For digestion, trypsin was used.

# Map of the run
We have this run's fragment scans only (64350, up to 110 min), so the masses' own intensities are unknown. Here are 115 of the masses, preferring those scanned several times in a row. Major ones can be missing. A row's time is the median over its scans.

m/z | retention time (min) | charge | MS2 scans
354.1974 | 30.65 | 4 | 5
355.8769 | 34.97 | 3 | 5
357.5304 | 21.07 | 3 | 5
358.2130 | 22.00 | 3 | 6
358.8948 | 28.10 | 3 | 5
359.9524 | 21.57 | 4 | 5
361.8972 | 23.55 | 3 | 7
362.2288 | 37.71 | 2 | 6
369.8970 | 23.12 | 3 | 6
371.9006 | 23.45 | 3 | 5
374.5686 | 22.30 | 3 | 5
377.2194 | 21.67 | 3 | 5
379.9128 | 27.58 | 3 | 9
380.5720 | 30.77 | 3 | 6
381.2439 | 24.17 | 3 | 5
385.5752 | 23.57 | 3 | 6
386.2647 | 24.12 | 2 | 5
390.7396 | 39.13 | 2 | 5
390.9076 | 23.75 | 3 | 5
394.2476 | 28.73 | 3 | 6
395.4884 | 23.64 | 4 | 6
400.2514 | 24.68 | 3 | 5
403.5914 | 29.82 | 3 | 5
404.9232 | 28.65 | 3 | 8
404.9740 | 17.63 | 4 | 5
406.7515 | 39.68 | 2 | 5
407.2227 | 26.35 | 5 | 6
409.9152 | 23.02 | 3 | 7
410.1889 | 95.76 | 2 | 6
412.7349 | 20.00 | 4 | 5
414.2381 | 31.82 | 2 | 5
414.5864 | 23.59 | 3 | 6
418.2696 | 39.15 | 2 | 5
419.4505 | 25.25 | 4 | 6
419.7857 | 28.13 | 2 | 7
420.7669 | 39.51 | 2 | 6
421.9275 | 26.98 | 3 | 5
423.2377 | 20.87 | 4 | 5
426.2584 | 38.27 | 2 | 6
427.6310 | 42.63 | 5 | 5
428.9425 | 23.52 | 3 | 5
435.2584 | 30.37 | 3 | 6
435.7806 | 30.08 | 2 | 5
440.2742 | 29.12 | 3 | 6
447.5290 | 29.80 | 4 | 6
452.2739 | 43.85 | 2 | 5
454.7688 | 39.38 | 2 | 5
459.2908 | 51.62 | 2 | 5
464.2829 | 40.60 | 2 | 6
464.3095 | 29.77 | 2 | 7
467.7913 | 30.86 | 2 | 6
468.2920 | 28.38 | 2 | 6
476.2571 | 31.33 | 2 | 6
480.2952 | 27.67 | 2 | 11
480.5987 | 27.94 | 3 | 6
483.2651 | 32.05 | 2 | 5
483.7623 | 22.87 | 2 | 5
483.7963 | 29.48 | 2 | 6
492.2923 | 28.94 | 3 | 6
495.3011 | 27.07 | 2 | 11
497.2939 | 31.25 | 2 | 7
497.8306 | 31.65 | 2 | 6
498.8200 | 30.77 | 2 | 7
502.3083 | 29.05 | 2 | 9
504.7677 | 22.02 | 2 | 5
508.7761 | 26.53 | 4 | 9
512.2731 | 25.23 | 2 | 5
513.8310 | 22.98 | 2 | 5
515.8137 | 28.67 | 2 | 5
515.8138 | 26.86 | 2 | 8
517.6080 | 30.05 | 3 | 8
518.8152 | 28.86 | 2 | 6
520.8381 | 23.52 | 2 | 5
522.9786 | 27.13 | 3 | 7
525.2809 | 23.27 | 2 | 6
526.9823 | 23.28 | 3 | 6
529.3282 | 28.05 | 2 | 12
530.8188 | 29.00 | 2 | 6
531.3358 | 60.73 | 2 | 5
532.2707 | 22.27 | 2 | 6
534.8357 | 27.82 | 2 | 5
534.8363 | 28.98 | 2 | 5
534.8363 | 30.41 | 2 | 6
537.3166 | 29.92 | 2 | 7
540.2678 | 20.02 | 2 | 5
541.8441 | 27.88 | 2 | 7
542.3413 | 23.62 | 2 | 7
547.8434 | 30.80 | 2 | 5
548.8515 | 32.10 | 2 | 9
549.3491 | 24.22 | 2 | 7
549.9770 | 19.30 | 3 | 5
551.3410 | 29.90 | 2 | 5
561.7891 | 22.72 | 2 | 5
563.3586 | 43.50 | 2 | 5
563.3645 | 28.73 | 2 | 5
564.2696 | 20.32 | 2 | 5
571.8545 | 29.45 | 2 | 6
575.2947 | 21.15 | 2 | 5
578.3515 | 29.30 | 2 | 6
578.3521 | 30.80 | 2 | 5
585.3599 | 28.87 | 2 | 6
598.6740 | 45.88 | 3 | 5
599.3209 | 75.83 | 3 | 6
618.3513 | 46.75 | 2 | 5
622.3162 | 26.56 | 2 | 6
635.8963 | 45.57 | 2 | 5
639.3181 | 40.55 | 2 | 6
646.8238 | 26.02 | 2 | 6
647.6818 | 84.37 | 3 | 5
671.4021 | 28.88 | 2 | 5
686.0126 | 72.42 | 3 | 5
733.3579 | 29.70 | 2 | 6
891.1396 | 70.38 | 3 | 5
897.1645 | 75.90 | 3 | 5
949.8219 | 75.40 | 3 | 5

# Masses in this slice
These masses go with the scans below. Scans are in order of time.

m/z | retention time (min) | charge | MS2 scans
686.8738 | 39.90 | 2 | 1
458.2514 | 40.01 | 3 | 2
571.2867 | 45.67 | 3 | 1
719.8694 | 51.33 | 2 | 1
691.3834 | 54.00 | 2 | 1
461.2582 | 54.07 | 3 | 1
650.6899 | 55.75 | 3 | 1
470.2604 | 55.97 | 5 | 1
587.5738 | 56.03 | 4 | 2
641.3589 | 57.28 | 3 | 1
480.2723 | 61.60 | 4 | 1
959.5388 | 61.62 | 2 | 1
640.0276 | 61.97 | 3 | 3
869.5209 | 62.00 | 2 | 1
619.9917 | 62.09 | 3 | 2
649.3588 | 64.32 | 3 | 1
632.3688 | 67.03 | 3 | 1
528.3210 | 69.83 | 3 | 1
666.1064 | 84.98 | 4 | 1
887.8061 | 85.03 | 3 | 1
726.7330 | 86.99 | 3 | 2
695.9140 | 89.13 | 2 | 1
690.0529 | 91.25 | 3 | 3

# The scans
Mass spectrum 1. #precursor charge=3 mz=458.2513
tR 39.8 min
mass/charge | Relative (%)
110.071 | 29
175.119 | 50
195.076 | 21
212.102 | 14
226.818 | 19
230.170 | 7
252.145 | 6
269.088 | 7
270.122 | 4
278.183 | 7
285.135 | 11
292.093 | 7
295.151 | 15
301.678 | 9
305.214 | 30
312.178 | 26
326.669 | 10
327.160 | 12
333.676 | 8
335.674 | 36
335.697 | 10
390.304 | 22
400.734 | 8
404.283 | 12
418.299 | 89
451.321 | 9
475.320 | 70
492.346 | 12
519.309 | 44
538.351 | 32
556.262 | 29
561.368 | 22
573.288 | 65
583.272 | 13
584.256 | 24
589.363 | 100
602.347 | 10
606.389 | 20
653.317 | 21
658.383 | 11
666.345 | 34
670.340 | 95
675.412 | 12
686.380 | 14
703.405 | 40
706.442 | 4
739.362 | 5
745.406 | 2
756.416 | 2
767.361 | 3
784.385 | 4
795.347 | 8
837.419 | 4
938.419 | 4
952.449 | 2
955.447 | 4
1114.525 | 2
Peak identities:
175.119,y1
312.178,y2
573.288,y4
670.340,y5
335.674,y5 2+
784.385,y6
955.447,y8
418.299,b1
475.320,b2
589.363,b3
703.405,b4
295.151,y2-NH3
556.262,y4-NH3
653.317,y5-NH3
327.160,y5-NH3 2+
767.361,y6-NH3
938.419,y8-NH3
686.380,b4-NH3
390.304,a1
561.368,a3
675.412,a4
212.102,int. NP
285.135,int. FH
110.071,imm H
305.214,tag ion
Candidate: [TMTpro]-LGNNPNFHR
Confidence in the match: confident, 99%
Could also be: nothing close

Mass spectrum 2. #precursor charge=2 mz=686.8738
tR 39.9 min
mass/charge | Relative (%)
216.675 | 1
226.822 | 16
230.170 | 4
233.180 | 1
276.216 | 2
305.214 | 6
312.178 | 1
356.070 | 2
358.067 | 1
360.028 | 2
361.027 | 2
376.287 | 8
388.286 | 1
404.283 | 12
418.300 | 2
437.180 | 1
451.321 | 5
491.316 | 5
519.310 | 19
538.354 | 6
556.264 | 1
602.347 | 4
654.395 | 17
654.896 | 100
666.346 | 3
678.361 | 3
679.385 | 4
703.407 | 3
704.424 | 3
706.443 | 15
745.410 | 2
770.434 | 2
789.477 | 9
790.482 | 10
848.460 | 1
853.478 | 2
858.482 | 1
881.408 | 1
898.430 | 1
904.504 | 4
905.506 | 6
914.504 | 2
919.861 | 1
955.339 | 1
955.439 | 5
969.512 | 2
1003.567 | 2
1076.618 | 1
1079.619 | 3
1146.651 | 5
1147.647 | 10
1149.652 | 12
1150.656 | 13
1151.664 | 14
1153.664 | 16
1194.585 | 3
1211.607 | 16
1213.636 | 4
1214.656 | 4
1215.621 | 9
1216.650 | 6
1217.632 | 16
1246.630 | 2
Same neutral mass as scan 1, at another charge and at about the same time. The peaks in common include that scan's b1, b4 and y2.
Peak identities:
312.178,y2
898.430,y7
418.300,b1
703.407,b4
914.504,b6
556.264,y4-NH3
881.408,y7-NH3
678.361,parent-NH3 2+
305.214,tag ion
Candidate: [TMTpro]-LGNNPNFHR
Confidence in the match: probable, 90%
Could also be: nothing close

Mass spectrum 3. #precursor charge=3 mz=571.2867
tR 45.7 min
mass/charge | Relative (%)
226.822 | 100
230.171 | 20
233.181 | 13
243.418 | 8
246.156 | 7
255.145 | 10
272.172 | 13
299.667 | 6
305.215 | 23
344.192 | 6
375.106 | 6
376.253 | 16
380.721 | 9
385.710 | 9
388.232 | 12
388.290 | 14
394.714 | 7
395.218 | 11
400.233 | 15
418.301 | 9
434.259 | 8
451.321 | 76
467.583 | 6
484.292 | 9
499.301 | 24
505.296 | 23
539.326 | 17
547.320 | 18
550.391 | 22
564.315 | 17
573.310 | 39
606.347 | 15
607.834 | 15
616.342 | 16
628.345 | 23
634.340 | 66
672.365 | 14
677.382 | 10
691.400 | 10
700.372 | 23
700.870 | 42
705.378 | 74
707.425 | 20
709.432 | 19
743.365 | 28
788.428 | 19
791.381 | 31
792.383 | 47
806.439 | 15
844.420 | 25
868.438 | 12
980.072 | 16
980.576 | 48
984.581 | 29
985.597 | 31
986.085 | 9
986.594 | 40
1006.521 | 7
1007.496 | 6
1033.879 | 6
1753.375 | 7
Peak identities:
272.172,y2
400.233,y3
499.301,y4
628.345,y5
743.365,y6
844.420,y7
434.259,b1
505.296,b2
634.340,b3
705.378,b4
868.438,b5
255.145,y2-NH3
606.347,a3
677.382,a4
305.215,tag ion
Candidate: [TMTpro]-EAEAYTN[Deamidated]EVQPR
Confidence in the match: confident, 99%
Could also be: nothing close

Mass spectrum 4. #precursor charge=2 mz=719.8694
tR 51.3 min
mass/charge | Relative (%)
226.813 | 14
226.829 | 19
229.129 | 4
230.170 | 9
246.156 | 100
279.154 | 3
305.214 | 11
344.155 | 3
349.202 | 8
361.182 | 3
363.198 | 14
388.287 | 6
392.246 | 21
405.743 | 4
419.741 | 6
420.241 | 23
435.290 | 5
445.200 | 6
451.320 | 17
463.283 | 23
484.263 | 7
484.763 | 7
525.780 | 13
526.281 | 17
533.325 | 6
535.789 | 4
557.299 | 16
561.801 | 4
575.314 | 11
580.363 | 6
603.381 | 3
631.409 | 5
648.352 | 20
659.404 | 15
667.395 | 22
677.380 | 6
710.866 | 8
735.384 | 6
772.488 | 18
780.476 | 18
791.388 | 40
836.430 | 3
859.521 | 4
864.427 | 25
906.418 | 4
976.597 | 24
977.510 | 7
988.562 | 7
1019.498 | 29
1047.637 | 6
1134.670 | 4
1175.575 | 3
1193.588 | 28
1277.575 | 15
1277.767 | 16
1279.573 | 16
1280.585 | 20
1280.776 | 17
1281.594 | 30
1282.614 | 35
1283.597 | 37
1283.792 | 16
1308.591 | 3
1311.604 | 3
Peak identities:
246.156,y2
361.182,y3
575.314,y5
791.388,y7
906.418,y8
1019.498,y9
420.241,b1
533.325,b2
648.352,b3
735.384,b4
864.427,b5
977.510,b6
1193.588,b8
229.129,y2-NH3
344.155,y3-NH3
445.200,y4-NH3
557.299,y5-H2O
279.154,y5-H2O 2+
1175.575,b8-H2O
392.246,a1
836.430,a5
710.866,parent-H2O 2+
305.214,tag ion
Candidate: [TMTpro]-DIDSEITDAR
Confidence in the match: confident, 99%
Could also be: nothing close
Probable co-eluting peptide: [TMTpro]-SAPVISEK[TMTpro] (2+), giving y1 451.320, b2 463.283, y2 580.363, b4 659.404, y3 667.395, b5 772.488, y4 780.476, b6 859.521, y6 976.597, b7 988.562, y7 1047.637

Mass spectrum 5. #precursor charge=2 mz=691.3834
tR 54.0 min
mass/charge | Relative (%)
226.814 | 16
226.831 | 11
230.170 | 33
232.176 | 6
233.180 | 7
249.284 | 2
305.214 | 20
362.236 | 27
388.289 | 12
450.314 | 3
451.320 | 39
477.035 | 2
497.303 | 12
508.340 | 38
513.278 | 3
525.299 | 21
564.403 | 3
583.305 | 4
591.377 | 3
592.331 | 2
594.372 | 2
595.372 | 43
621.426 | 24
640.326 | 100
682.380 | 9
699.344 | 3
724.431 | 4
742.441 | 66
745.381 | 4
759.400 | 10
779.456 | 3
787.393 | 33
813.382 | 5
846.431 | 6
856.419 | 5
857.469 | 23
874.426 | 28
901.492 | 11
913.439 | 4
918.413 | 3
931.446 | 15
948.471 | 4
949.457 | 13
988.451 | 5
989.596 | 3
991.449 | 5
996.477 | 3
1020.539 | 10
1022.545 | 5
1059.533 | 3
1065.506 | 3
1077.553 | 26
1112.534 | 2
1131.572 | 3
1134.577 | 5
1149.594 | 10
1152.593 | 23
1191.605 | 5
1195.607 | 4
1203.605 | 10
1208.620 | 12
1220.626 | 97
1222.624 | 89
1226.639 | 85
Peak identities:
451.320,y1
508.340,y2
595.372,y3
742.441,y4
857.469,y5
1020.539,y6
362.236,b1
525.299,b2
640.326,b3
787.393,b4
874.426,b5
931.446,b6
724.431,y4-H2O
856.419,b5-H2O
913.439,b6-H2O
497.303,a2
759.400,a4
846.431,a5
682.380,parent-H2O 2+
305.214,tag ion
Candidate: [TMTpro]-GYDFSGK[TMTpro]
Confidence in the match: confident, 99%
Could also be: nothing close

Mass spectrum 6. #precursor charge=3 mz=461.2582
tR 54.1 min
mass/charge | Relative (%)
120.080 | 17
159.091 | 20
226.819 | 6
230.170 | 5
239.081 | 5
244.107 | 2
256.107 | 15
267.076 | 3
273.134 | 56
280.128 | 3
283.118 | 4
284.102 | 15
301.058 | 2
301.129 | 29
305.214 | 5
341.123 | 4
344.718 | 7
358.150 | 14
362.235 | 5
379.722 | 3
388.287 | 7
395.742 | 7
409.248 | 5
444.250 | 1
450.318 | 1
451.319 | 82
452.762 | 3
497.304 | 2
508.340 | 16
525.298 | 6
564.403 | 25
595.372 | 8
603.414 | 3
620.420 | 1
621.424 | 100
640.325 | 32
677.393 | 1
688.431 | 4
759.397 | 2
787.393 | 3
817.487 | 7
Same neutral mass as scan 5, in a different charge state and at about the same time. Recurring here: scan 5's b1, b2, b3, b4, y1, y2 and y3.
Peak identities:
451.319,y1
508.340,y2
595.372,y3
362.235,b1
525.298,b2
640.325,b3
787.393,b4
497.304,a2
759.397,a4
120.080,imm F
305.214,tag ion
Candidate: [TMTpro]-GYDFSGK[TMTpro]
Confidence in the match: confident, 99%
Could also be: nothing close

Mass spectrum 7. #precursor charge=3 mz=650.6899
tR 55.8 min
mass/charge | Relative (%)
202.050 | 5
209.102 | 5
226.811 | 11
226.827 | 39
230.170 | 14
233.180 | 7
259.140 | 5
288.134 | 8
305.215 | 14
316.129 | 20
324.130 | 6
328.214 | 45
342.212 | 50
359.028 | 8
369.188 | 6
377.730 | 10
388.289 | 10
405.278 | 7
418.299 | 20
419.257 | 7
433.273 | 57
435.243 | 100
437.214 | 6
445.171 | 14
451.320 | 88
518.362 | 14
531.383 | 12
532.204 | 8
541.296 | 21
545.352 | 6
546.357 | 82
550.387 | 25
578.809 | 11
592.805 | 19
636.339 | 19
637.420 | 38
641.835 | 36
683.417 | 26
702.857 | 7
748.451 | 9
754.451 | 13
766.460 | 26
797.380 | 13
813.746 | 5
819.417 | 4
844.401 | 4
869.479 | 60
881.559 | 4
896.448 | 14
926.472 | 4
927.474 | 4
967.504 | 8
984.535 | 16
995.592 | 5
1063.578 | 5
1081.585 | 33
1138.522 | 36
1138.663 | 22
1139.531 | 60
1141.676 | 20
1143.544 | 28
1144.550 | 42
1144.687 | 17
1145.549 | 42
Peak identities:
451.320,y1
550.387,y2
637.420,y3
766.460,y4
984.535,y5
1081.585,y6
541.296,y6 2+
702.857,y9 2+
433.273,b1
546.357,b2
683.417,b3
342.212,b3 2+
754.451,b4
377.730,b4 2+
869.479,b5
435.243,b5 2+
592.805,b7 2+
748.451,y4-H2O
967.504,y5-NH3
1063.578,y6-H2O
405.278,a1
518.362,a2
209.102,int. HA
288.134,int. PW[Dioxidation]-CO
316.129,int. PW[Dioxidation]
324.130,int. HAD
437.214,int. LHAD
445.171,int. PW[Dioxidation]E
532.204,int. PW[Dioxidation]ES
305.215,tag ion
Candidate: [TMTpro]-QLHADPW[Dioxidation]ESVK[TMTpro]
Confidence in the match: probable, 90%
Could also be: nothing close

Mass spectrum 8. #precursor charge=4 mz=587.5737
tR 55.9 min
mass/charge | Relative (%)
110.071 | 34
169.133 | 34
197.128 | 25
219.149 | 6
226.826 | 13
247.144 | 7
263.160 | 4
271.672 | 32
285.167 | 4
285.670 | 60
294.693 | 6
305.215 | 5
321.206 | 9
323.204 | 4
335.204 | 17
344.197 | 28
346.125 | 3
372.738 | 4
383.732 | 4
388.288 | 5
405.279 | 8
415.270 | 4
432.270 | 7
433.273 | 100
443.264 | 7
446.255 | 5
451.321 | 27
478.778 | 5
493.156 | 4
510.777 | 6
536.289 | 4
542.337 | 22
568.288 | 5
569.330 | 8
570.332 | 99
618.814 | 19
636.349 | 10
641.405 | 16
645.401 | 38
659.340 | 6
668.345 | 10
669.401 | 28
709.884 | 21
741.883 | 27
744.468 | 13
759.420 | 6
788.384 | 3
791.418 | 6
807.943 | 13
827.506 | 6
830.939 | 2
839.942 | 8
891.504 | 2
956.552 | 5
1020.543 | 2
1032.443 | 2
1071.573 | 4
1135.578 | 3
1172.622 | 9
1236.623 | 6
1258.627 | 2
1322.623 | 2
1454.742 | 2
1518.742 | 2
Peak identities:
451.321,y1
294.693,y2 2+
645.401,y3
323.204,y3 2+
744.468,y4
372.738,y4 2+
891.504,y5
446.255,y5 2+
1020.543,y6
510.777,y6 2+
1135.578,y7
568.288,y7 2+
1236.623,y8
618.814,y8 2+
668.345,y9 2+
741.883,y10 2+
791.418,y11 2+
839.942,y12 2+
433.273,b1
570.332,b2
285.670,b2 2+
669.401,b3
335.204,b3 2+
383.732,b4 2+
827.506,y5-CH4SO
956.552,y6-CH4SO
478.778,y6-CH4SO 2+
1071.573,y7-CH4SO
536.289,y7-CH4SO 2+
1172.622,y8-CH4SO
636.349,y9-CH4SO 2+
659.340,y9-H2O 2+
709.884,y10-CH4SO 2+
759.420,y11-CH4SO 2+
807.943,y12-CH4SO 2+
830.939,y12-H2O 2+
405.279,a1
542.337,a2
641.405,a3
169.133,int. VP-CO
197.128,int. VP
219.149,int. VF-CO
247.144,int. VF
344.197,int. PVF
346.125,int. TDE
443.264,int. VPVF
493.156,int. TDEM[Oxidation]
110.071,imm H
305.215,tag ion
Candidate: [TMTpro]-QHVPVFVTDEM[Oxidation]VGHK[TMTpro]
Confidence in the match: confident, 99%
Could also be: nothing close

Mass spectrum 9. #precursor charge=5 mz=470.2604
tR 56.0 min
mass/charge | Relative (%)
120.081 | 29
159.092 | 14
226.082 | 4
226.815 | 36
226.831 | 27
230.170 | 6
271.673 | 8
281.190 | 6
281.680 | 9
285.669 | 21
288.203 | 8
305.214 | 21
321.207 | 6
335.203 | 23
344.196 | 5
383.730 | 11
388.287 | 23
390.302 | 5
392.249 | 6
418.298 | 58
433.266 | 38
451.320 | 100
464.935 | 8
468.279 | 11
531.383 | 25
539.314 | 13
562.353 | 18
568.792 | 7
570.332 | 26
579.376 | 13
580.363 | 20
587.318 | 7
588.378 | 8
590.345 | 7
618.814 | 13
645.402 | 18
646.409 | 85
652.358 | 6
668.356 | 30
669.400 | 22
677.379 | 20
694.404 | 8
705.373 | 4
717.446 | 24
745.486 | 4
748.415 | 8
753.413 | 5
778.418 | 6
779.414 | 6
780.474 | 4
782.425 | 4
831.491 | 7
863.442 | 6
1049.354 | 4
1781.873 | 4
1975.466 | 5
The same neutral mass as scan 8, in a different charge state and at about the same time. Recurring here: scan 8's b2, b2 2+, b3, b3 2+, b4 2+, y1, y3 and y8 2+.
Peak identities:
451.320,y1
588.378,y2
645.402,y3
618.814,y8 2+
570.332,b2
285.669,b2 2+
669.400,b3
335.203,b3 2+
383.730,b4 2+
344.196,int. PVF
120.081,imm F
305.214,tag ion
Candidate: [TMTpro]-QHVPVFVTDEM[Oxidation]VGHK[TMTpro]
Confidence in the match: confident, 99%
Could also be: nothing close

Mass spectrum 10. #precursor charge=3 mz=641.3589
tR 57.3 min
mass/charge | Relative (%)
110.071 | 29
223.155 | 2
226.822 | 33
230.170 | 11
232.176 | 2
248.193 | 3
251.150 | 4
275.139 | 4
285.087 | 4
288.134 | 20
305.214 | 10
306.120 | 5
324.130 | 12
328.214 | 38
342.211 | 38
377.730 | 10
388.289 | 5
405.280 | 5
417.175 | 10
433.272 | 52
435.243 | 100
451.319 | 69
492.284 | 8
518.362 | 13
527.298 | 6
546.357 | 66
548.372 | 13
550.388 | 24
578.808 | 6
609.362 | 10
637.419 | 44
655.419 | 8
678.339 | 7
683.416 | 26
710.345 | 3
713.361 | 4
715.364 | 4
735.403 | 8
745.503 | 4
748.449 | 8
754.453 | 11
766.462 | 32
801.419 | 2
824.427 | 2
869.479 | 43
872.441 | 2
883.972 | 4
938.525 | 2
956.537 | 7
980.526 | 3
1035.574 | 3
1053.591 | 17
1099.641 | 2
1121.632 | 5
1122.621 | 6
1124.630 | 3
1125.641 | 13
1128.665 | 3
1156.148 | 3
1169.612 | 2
Compared with scan 7, this peptide measures about 27.99 Da lighter. Recurring here: scan 7's b4, b4 2+, b5, b5 2+, y1, y2, y3 and y4. Moved by the same mass, divided by the ion's charge: that scan's b7 2+ to 578.808, y5 to 956.537, y6 to 1053.591, y6 2+ to 527.298.
Peak identities:
451.319,y1
550.388,y2
637.419,y3
766.462,y4
956.537,y5
1053.591,y6
527.298,y6 2+
433.272,b1
546.357,b2
683.416,b3
342.211,b3 2+
754.453,b4
377.730,b4 2+
869.479,b5
435.243,b5 2+
578.808,b7 2+
748.449,y4-H2O
938.525,y5-H2O
1035.574,y6-H2O
405.280,a1
518.362,a2
655.419,a3
223.155,int. LH-CO
251.150,int. LH
288.134,int. PW[Trp->Kynurenin]
324.130,int. HAD
417.175,int. PW[Trp->Kynurenin]E
110.071,imm H
305.214,tag ion
Candidate: [TMTpro]-QLHADPW[Trp->Kynurenin]ESVK[TMTpro]
Confidence in the match: probable, 90%
Could also be: nothing close

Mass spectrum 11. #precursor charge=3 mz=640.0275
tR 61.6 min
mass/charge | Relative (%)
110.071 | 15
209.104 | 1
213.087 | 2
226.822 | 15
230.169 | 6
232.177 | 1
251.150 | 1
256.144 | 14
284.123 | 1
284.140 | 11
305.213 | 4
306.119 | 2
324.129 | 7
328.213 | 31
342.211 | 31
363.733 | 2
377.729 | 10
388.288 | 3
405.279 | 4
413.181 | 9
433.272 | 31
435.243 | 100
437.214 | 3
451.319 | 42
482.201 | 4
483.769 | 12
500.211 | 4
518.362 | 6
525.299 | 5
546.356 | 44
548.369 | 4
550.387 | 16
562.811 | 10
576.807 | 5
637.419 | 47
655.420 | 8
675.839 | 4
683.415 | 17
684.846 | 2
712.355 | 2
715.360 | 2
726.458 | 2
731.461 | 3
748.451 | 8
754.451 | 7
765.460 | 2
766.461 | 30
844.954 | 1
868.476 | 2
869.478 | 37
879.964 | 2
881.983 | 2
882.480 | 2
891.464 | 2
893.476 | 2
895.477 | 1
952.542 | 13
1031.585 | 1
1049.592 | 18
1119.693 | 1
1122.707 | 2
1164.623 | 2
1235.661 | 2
Against scan 10, the neutral mass is about 3.99 Da lighter. The peaks in common include scan 10's b4, b4 2+, b5, b5 2+, y1, y2, y3 and y4. Shifted by that mass, divided by the ion's charge: that scan's b7 2+ to 576.807, y5 to 952.542, y6 to 1049.592, y6 2+ to 525.299.
Peak identities:
451.319,y1
550.387,y2
637.419,y3
766.461,y4
952.542,y5
1049.592,y6
525.299,y6 2+
1164.623,y7
1235.661,y8
433.272,b1
546.356,b2
683.415,b3
342.211,b3 2+
754.451,b4
377.729,b4 2+
869.478,b5
435.243,b5 2+
483.769,b6 2+
576.807,b7 2+
684.846,b9 2+
748.451,y4-H2O
1031.585,y6-H2O
675.839,b9-H2O 2+
405.279,a1
518.362,a2
655.420,a3
726.458,a4
209.104,int. HA
213.087,int. DP
251.150,int. LH
256.144,int. PW-CO
284.123,int. ADP
284.140,int. PW
324.129,int. HAD
413.181,int. PWE
437.214,int. LHAD
500.211,int. PWES
110.071,imm H
305.213,tag ion
Candidate: [TMTpro]-QLHADPWESVK[TMTpro]
Confidence in the match: confident, 99%
Could also be: nothing close

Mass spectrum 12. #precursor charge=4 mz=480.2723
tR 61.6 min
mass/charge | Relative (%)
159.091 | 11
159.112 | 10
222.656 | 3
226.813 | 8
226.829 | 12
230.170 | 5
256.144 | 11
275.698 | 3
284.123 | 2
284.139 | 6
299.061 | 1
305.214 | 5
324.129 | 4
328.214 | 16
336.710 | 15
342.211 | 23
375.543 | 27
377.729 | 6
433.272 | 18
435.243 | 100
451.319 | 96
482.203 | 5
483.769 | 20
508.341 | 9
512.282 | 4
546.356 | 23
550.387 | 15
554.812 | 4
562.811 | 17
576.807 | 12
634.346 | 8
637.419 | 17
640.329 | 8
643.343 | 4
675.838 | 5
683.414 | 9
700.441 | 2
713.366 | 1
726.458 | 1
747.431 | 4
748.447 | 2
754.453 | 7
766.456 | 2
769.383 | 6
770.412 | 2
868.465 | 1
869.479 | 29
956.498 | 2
Same neutral mass as scan 11, in a different charge state and at about the same time. Shared peaks include that scan's b5, b5 2+, b6 2+, b7 2+, y1, y2, y3 and y4.
Peak identities:
451.319,y1
550.387,y2
275.698,y2 2+
637.419,y3
766.456,y4
433.272,b1
546.356,b2
683.414,b3
342.211,b3 2+
754.453,b4
377.729,b4 2+
869.479,b5
435.243,b5 2+
483.769,b6 2+
576.807,b7 2+
748.447,y4-H2O
675.838,b9-H2O 2+
726.458,a4
256.144,int. PW-CO
284.123,int. ADP
284.139,int. PW
324.129,int. HAD
159.091,imm W
305.214,tag ion
Candidate: [TMTpro]-QLHADPWESVK[TMTpro]
Confidence in the match: confident, 99%
Could also be: nothing close

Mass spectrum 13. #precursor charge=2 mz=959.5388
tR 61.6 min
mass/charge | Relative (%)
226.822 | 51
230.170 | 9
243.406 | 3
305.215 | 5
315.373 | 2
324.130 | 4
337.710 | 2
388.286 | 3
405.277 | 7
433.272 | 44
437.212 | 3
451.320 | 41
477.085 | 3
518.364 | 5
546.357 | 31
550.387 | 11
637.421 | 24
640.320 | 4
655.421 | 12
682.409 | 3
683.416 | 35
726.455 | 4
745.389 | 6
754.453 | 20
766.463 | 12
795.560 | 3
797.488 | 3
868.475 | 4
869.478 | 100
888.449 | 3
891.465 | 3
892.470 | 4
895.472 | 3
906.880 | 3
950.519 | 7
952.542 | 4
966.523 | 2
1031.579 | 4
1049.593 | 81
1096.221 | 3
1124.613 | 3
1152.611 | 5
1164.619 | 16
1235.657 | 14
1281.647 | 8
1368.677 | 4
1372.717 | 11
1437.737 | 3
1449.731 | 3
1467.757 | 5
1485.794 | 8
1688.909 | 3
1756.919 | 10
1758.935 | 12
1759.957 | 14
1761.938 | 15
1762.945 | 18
Same neutral mass as scan 11, at another charge and at about the same time. Shared peaks include that scan's y1, y2, y3, y4, y5, y6, y7 and y8.
Peak identities:
451.320,y1
550.387,y2
637.421,y3
766.463,y4
952.542,y5
1049.593,y6
1164.619,y7
1235.657,y8
1372.717,y9
1485.794,y10
433.272,b1
546.357,b2
683.416,b3
754.453,b4
869.478,b5
966.523,b6
1152.611,b7
1281.647,b8
1368.677,b9
1467.757,b10
1031.579,y6-H2O
1449.731,b10-H2O
405.277,a1
518.364,a2
655.421,a3
726.455,a4
1124.613,a7
324.130,int. HAD
437.212,int. LHAD
305.215,tag ion
Candidate: [TMTpro]-QLHADPWESVK[TMTpro]
Confidence in the match: confident, 99%
Could also be: nothing close

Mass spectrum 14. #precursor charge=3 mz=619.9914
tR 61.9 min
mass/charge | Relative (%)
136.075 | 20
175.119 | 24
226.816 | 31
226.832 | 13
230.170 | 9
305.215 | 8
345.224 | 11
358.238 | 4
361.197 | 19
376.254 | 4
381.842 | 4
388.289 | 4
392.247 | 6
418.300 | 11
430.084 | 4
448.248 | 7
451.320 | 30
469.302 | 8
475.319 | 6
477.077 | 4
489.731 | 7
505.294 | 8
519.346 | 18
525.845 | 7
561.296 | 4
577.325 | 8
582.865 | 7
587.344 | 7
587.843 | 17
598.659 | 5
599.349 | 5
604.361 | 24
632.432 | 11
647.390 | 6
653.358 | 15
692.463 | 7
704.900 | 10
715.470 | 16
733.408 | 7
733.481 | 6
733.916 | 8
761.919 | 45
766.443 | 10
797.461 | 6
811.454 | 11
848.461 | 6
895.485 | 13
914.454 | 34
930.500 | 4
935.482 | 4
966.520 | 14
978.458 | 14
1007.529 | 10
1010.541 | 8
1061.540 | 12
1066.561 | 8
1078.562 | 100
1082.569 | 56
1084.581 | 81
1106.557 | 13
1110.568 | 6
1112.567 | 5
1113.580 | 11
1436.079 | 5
Peak identities:
175.119,y1
978.458,y8
489.731,y8 2+
418.300,b1
519.346,b2
632.432,b3
733.481,b4
914.454,y8-CH4SO
715.470,b4-H2O
598.659,parent-CH4SO 3+
305.215,tag ion
Candidate: [TMTpro]-LTLTM[Oxidation]PETM[Oxidation]SIER
Confidence in the match: probable, 90%
Could also be: nothing close
Probable co-eluting peptide: [TMTpro]-SFNLEAVR (2+), giving y3 345.224, b3 653.358, b4 766.443, y7 848.461, b5 895.485, b6 966.520

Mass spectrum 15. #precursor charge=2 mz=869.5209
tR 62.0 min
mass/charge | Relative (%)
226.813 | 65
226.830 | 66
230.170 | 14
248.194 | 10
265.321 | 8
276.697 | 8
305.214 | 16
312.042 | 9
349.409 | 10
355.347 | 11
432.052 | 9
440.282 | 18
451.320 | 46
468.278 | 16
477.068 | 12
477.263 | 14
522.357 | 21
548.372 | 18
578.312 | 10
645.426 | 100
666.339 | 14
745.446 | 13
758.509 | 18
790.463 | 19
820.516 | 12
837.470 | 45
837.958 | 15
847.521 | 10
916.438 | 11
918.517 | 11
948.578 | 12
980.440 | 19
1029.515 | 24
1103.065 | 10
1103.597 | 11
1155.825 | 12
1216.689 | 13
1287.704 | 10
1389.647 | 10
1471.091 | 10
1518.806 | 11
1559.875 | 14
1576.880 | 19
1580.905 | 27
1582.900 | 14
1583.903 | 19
Peak identities:
451.320,y1
522.357,y2
820.516,y5
948.578,y6
477.263,b2
578.312,b3
790.463,b5
918.517,b6
1103.597,b8
1216.689,b9
1287.704,b10
305.214,tag ion
Candidate: [TMTpro]-GDTLVQANLAK[TMTpro]
Confidence in the match: confident, 99%
Could also be: nothing close

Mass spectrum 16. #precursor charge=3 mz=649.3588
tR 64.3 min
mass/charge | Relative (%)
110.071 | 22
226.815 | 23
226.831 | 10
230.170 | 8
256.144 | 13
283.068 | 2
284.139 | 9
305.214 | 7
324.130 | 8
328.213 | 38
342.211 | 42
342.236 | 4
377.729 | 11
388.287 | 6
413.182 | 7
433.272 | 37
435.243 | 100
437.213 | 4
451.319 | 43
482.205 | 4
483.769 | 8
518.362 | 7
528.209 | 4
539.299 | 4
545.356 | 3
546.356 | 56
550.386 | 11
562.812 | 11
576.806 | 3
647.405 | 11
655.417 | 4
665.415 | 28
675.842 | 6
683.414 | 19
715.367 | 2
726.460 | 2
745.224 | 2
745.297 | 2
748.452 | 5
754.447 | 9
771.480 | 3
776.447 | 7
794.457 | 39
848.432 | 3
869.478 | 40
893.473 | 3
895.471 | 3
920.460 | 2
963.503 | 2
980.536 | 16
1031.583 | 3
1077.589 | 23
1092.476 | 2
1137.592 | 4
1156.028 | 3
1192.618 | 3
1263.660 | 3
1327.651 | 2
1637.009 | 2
Against scan 13, the neutral mass is about 27.99 Da heavier. Shared peaks include that scan's b1, b2, b3, b4, b5, y1 and y2. Moved by the same mass: that scan's y3 to 665.415, y4 to 794.457, y5 to 980.536, y6 to 1077.589, y7 to 1192.618.
Peak identities:
451.319,y1
550.386,y2
665.415,y3
794.457,y4
980.536,y5
1077.589,y6
539.299,y6 2+
1192.618,y7
1263.660,y8
433.272,b1
546.356,b2
683.414,b3
342.211,b3 2+
754.447,b4
377.729,b4 2+
869.478,b5
435.243,b5 2+
483.769,b6 2+
576.806,b7 2+
647.405,y3-H2O
776.447,y4-H2O
963.503,y5-NH3
518.362,a2
655.417,a3
726.460,a4
256.144,int. PW-CO
284.139,int. PW
324.130,int. HAD
413.182,int. PWE
437.213,int. LHAD
528.209,int. DPWE
110.071,imm H
305.214,tag ion
Candidate: [TMTpro]-QLHADPWES[Formyl]VK[TMTpro]
Confidence in the match: probable, 90%
Could also be: nothing close

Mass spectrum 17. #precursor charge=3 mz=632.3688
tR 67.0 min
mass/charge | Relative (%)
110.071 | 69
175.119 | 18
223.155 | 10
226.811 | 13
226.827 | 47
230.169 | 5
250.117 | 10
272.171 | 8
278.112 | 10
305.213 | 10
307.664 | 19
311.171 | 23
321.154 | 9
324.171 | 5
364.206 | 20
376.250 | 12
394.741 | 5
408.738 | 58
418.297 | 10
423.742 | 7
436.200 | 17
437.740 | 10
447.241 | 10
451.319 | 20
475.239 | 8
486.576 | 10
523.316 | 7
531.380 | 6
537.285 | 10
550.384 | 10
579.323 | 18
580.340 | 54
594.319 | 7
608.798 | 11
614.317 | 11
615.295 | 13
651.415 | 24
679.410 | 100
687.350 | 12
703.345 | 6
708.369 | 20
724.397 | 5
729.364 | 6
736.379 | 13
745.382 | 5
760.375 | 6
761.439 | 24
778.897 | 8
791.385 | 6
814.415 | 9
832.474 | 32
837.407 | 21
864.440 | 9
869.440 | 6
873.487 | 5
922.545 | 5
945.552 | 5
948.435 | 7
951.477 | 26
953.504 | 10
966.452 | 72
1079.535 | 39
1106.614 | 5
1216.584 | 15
Peak identities: no ion series assigned
Candidate: none found
Some peaks fit a peptide that may have been co-isolated: [TMTpro]-AFGVHIEEEGLAYR (3+), giving y1 175.119, b2 523.316, y5 579.323, b3 580.340, b4 679.410, y6 708.369, y7 837.407, y8 966.452, y9 1079.535

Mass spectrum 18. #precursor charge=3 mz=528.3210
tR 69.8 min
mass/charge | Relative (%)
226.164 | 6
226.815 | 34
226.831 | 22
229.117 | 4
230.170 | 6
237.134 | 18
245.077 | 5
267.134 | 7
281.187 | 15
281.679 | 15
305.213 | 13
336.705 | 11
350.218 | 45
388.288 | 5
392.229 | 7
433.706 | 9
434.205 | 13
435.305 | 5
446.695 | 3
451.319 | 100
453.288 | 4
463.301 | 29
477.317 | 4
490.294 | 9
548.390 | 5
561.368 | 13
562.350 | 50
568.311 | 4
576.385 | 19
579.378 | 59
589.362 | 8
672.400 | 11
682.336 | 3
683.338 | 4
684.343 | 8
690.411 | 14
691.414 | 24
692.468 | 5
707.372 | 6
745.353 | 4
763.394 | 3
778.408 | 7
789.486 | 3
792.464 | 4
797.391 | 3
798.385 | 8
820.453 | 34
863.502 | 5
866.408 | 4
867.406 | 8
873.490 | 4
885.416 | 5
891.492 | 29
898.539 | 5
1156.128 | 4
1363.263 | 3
Peak identities:
451.319,y1
226.164,y1 2+
579.378,y2
237.134,b2
350.218,b3
463.301,b4
576.385,b5
691.414,b6
820.453,b7
891.492,b8
561.368,y2-H2O
562.350,y2-NH3
281.679,y2-NH3 2+
873.490,b8-H2O
435.305,a4
548.390,a5
792.464,a7
863.502,a8
229.117,int. LD
245.077,int. DE
477.317,int. HLLL
305.213,tag ion
Candidate: VHLLLDEALQK[TMTpro]
Confidence in the match: confident, 99%
Could also be: nothing close

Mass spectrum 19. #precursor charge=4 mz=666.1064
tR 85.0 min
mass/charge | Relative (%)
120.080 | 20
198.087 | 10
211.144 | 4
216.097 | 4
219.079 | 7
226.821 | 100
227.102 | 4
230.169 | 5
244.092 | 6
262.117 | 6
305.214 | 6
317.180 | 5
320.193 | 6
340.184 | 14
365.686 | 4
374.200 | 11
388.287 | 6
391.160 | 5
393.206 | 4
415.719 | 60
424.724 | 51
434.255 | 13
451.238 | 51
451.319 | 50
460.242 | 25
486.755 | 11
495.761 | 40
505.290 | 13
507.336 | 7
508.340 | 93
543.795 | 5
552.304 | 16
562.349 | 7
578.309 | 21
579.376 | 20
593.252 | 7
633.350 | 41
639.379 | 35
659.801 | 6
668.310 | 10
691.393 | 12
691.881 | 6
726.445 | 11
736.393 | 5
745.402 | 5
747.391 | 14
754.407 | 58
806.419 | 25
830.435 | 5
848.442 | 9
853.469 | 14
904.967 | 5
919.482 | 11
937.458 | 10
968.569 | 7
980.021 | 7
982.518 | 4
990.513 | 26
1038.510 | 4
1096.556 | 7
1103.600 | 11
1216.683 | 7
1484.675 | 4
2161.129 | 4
Peak identities:
451.319,y1
508.340,y2
639.379,y3
320.193,y3 2+
754.407,y4
853.469,y5
982.518,y6
1096.556,y7
434.255,b1
505.290,b2
633.350,b3
747.391,b4
848.442,b5
919.482,b6
990.513,b7
1103.600,b8
1216.683,b9
736.393,y4-H2O
830.435,b5-H2O
198.087,int. NT-H2O
216.097,int. NT
244.092,int. NE
262.117,int. FN
391.160,int. FNE
120.080,imm F
305.214,tag ion
Candidate: [TMTpro]-EAQNTAALLTTFNEVDMGK[TMTpro]
Confidence in the match: confident, 99%
Could also be: nothing close
Probable co-eluting peptide: [TMTpro]-SGEIDMTNNSMPIELFQK[TMTpro] (4+), giving b3 578.309, y2 579.376, b4 691.393, y3 726.445, b5 806.419, b6 937.458, y5 968.569, b7 1038.510

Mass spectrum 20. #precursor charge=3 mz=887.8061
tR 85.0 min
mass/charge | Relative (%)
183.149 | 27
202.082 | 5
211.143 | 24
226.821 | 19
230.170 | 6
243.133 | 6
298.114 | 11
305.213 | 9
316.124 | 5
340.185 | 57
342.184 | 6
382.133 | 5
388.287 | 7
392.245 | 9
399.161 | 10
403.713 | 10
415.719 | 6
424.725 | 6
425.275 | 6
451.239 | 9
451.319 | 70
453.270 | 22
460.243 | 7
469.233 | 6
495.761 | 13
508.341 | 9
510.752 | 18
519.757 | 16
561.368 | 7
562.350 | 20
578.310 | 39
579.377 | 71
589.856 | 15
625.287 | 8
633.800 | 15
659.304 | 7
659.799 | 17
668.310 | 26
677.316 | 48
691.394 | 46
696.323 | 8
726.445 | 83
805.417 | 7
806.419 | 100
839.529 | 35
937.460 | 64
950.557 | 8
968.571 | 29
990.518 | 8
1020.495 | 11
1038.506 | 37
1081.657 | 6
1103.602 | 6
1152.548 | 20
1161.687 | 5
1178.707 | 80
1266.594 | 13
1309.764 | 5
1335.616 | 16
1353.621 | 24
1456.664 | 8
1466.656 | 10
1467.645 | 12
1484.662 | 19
The same neutral mass as scan 19, at another charge and at about the same time. The peaks in common include scan 19's b7, b8, y1 and y2.
Peak identities:
451.319,y1
508.341,y2
990.518,b7
1103.602,b8
305.213,tag ion
Candidate: [TMTpro]-EAQNTAALLTTFNEVDMGK[TMTpro]
Confidence in the match: possible, 60%
Could also be: nothing close
Probable co-eluting peptide: [TMTpro]-SGEIDMTNNSMPIELFQK[TMTpro] (3+), giving b3 578.310, y2 579.377, b4 691.394, y3 726.445, b5 806.419, y4 839.529, b6 937.460, y5 968.571, b7 1038.506, y6 1081.657, b8 1152.548, y7 1178.707, b9 1266.594, b10 1353.621, b11 1484.662

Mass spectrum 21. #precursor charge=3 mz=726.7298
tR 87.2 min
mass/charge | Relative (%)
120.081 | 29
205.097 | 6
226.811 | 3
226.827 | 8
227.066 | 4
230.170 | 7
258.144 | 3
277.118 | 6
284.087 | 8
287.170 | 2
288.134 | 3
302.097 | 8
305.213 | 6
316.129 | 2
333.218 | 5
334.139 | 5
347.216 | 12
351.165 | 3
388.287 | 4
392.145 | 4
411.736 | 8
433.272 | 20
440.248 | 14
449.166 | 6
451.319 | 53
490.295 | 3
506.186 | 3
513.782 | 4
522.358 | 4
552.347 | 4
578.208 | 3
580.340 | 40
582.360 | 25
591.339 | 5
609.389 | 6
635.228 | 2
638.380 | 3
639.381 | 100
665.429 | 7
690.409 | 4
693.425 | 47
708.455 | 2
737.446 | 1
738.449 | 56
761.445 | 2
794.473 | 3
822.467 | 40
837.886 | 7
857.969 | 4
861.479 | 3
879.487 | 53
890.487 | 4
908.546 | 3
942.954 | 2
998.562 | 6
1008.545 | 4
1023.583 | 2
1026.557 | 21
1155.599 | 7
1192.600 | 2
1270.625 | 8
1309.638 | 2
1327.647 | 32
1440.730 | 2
Peak identities:
451.319,y1
582.360,y2
639.381,y3
738.449,y4
908.546,y6
1023.583,y7
433.272,b1
580.340,b2
693.425,b3
822.467,b4
879.487,b5
1026.557,b6
1155.599,b7
1270.625,b8
1327.647,b9
1440.730,b10
861.479,b5-H2O
1008.545,b6-H2O
1309.638,b9-H2O
552.347,a2
665.429,a3
794.473,a4
998.562,a6
205.097,int. GF
277.118,int. FE
284.087,int. EDG-H2O
302.097,int. EDG
316.129,int. EGF-H2O
334.139,int. EGF
392.145,int. FED
449.166,int. GFED
120.081,imm F
305.213,tag ion
Candidate: [TMTpro]-QFIEGFEDGIVGMK[TMTpro]
Confidence in the match: confident, 99%
Could also be: nothing close

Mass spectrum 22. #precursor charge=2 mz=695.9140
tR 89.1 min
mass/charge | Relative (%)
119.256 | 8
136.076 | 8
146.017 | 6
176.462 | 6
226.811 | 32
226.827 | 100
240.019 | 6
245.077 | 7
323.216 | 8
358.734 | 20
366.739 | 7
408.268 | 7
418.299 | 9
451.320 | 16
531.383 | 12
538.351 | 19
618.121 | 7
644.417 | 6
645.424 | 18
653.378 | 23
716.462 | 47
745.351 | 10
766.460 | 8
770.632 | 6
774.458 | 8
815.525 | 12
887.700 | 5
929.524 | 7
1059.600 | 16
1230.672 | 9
Peak identities: no ion series assigned
Candidate: none found

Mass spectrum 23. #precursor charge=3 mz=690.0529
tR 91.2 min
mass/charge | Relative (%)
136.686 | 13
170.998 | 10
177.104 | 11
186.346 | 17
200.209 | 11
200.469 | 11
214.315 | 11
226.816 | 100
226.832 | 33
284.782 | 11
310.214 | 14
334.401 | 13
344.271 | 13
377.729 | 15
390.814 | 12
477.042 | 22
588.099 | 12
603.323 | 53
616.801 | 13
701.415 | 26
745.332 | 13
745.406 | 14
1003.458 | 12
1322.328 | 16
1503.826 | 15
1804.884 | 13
Peak identities: no ion series assigned
Candidate: unknown

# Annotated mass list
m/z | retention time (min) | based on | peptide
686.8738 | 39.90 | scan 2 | [TMTpro]-LGNNPNFHR
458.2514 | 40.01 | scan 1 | [TMTpro]-LGNNPNFHR
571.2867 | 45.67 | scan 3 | [TMTpro]-EAEAYTN[Deamidated]EVQPR
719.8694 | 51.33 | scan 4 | [TMTpro]-DIDSEITDAR
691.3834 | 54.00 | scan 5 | [TMTpro]-GYDFSGK[TMTpro]
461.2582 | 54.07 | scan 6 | [TMTpro]-GYDFSGK[TMTpro]
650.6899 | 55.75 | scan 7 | [TMTpro]-QLHADPW[Dioxidation]ESVK[TMTpro]
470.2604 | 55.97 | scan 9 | [TMTpro]-QHVPVFVTDEM[Oxidation]VGHK[TMTpro]
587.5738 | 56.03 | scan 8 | [TMTpro]-QHVPVFVTDEM[Oxidation]VGHK[TMTpro]
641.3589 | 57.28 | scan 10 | [TMTpro]-QLHADPW[Trp->Kynurenin]ESVK[TMTpro]
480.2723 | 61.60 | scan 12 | [TMTpro]-QLHADPWESVK[TMTpro]
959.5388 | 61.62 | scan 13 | [TMTpro]-QLHADPWESVK[TMTpro]
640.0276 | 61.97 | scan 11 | [TMTpro]-QLHADPWESVK[TMTpro]
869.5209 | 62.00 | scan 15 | [TMTpro]-GDTLVQANLAK[TMTpro]
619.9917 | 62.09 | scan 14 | [TMTpro]-LTLTM[Oxidation]PETM[Oxidation]SIER
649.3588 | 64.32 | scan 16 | [TMTpro]-QLHADPWES[Formyl]VK[TMTpro]
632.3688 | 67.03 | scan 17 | not assigned
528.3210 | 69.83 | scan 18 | VHLLLDEALQK[TMTpro]
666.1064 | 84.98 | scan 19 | [TMTpro]-EAQNTAALLTTFNEVDMGK[TMTpro]
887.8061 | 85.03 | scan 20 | [TMTpro]-EAQNTAALLTTFNEVDMGK[TMTpro] (uncertain)
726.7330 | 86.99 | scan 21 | [TMTpro]-QFIEGFEDGIVGMK[TMTpro]
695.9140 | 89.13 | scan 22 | not assigned
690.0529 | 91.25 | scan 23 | not assigned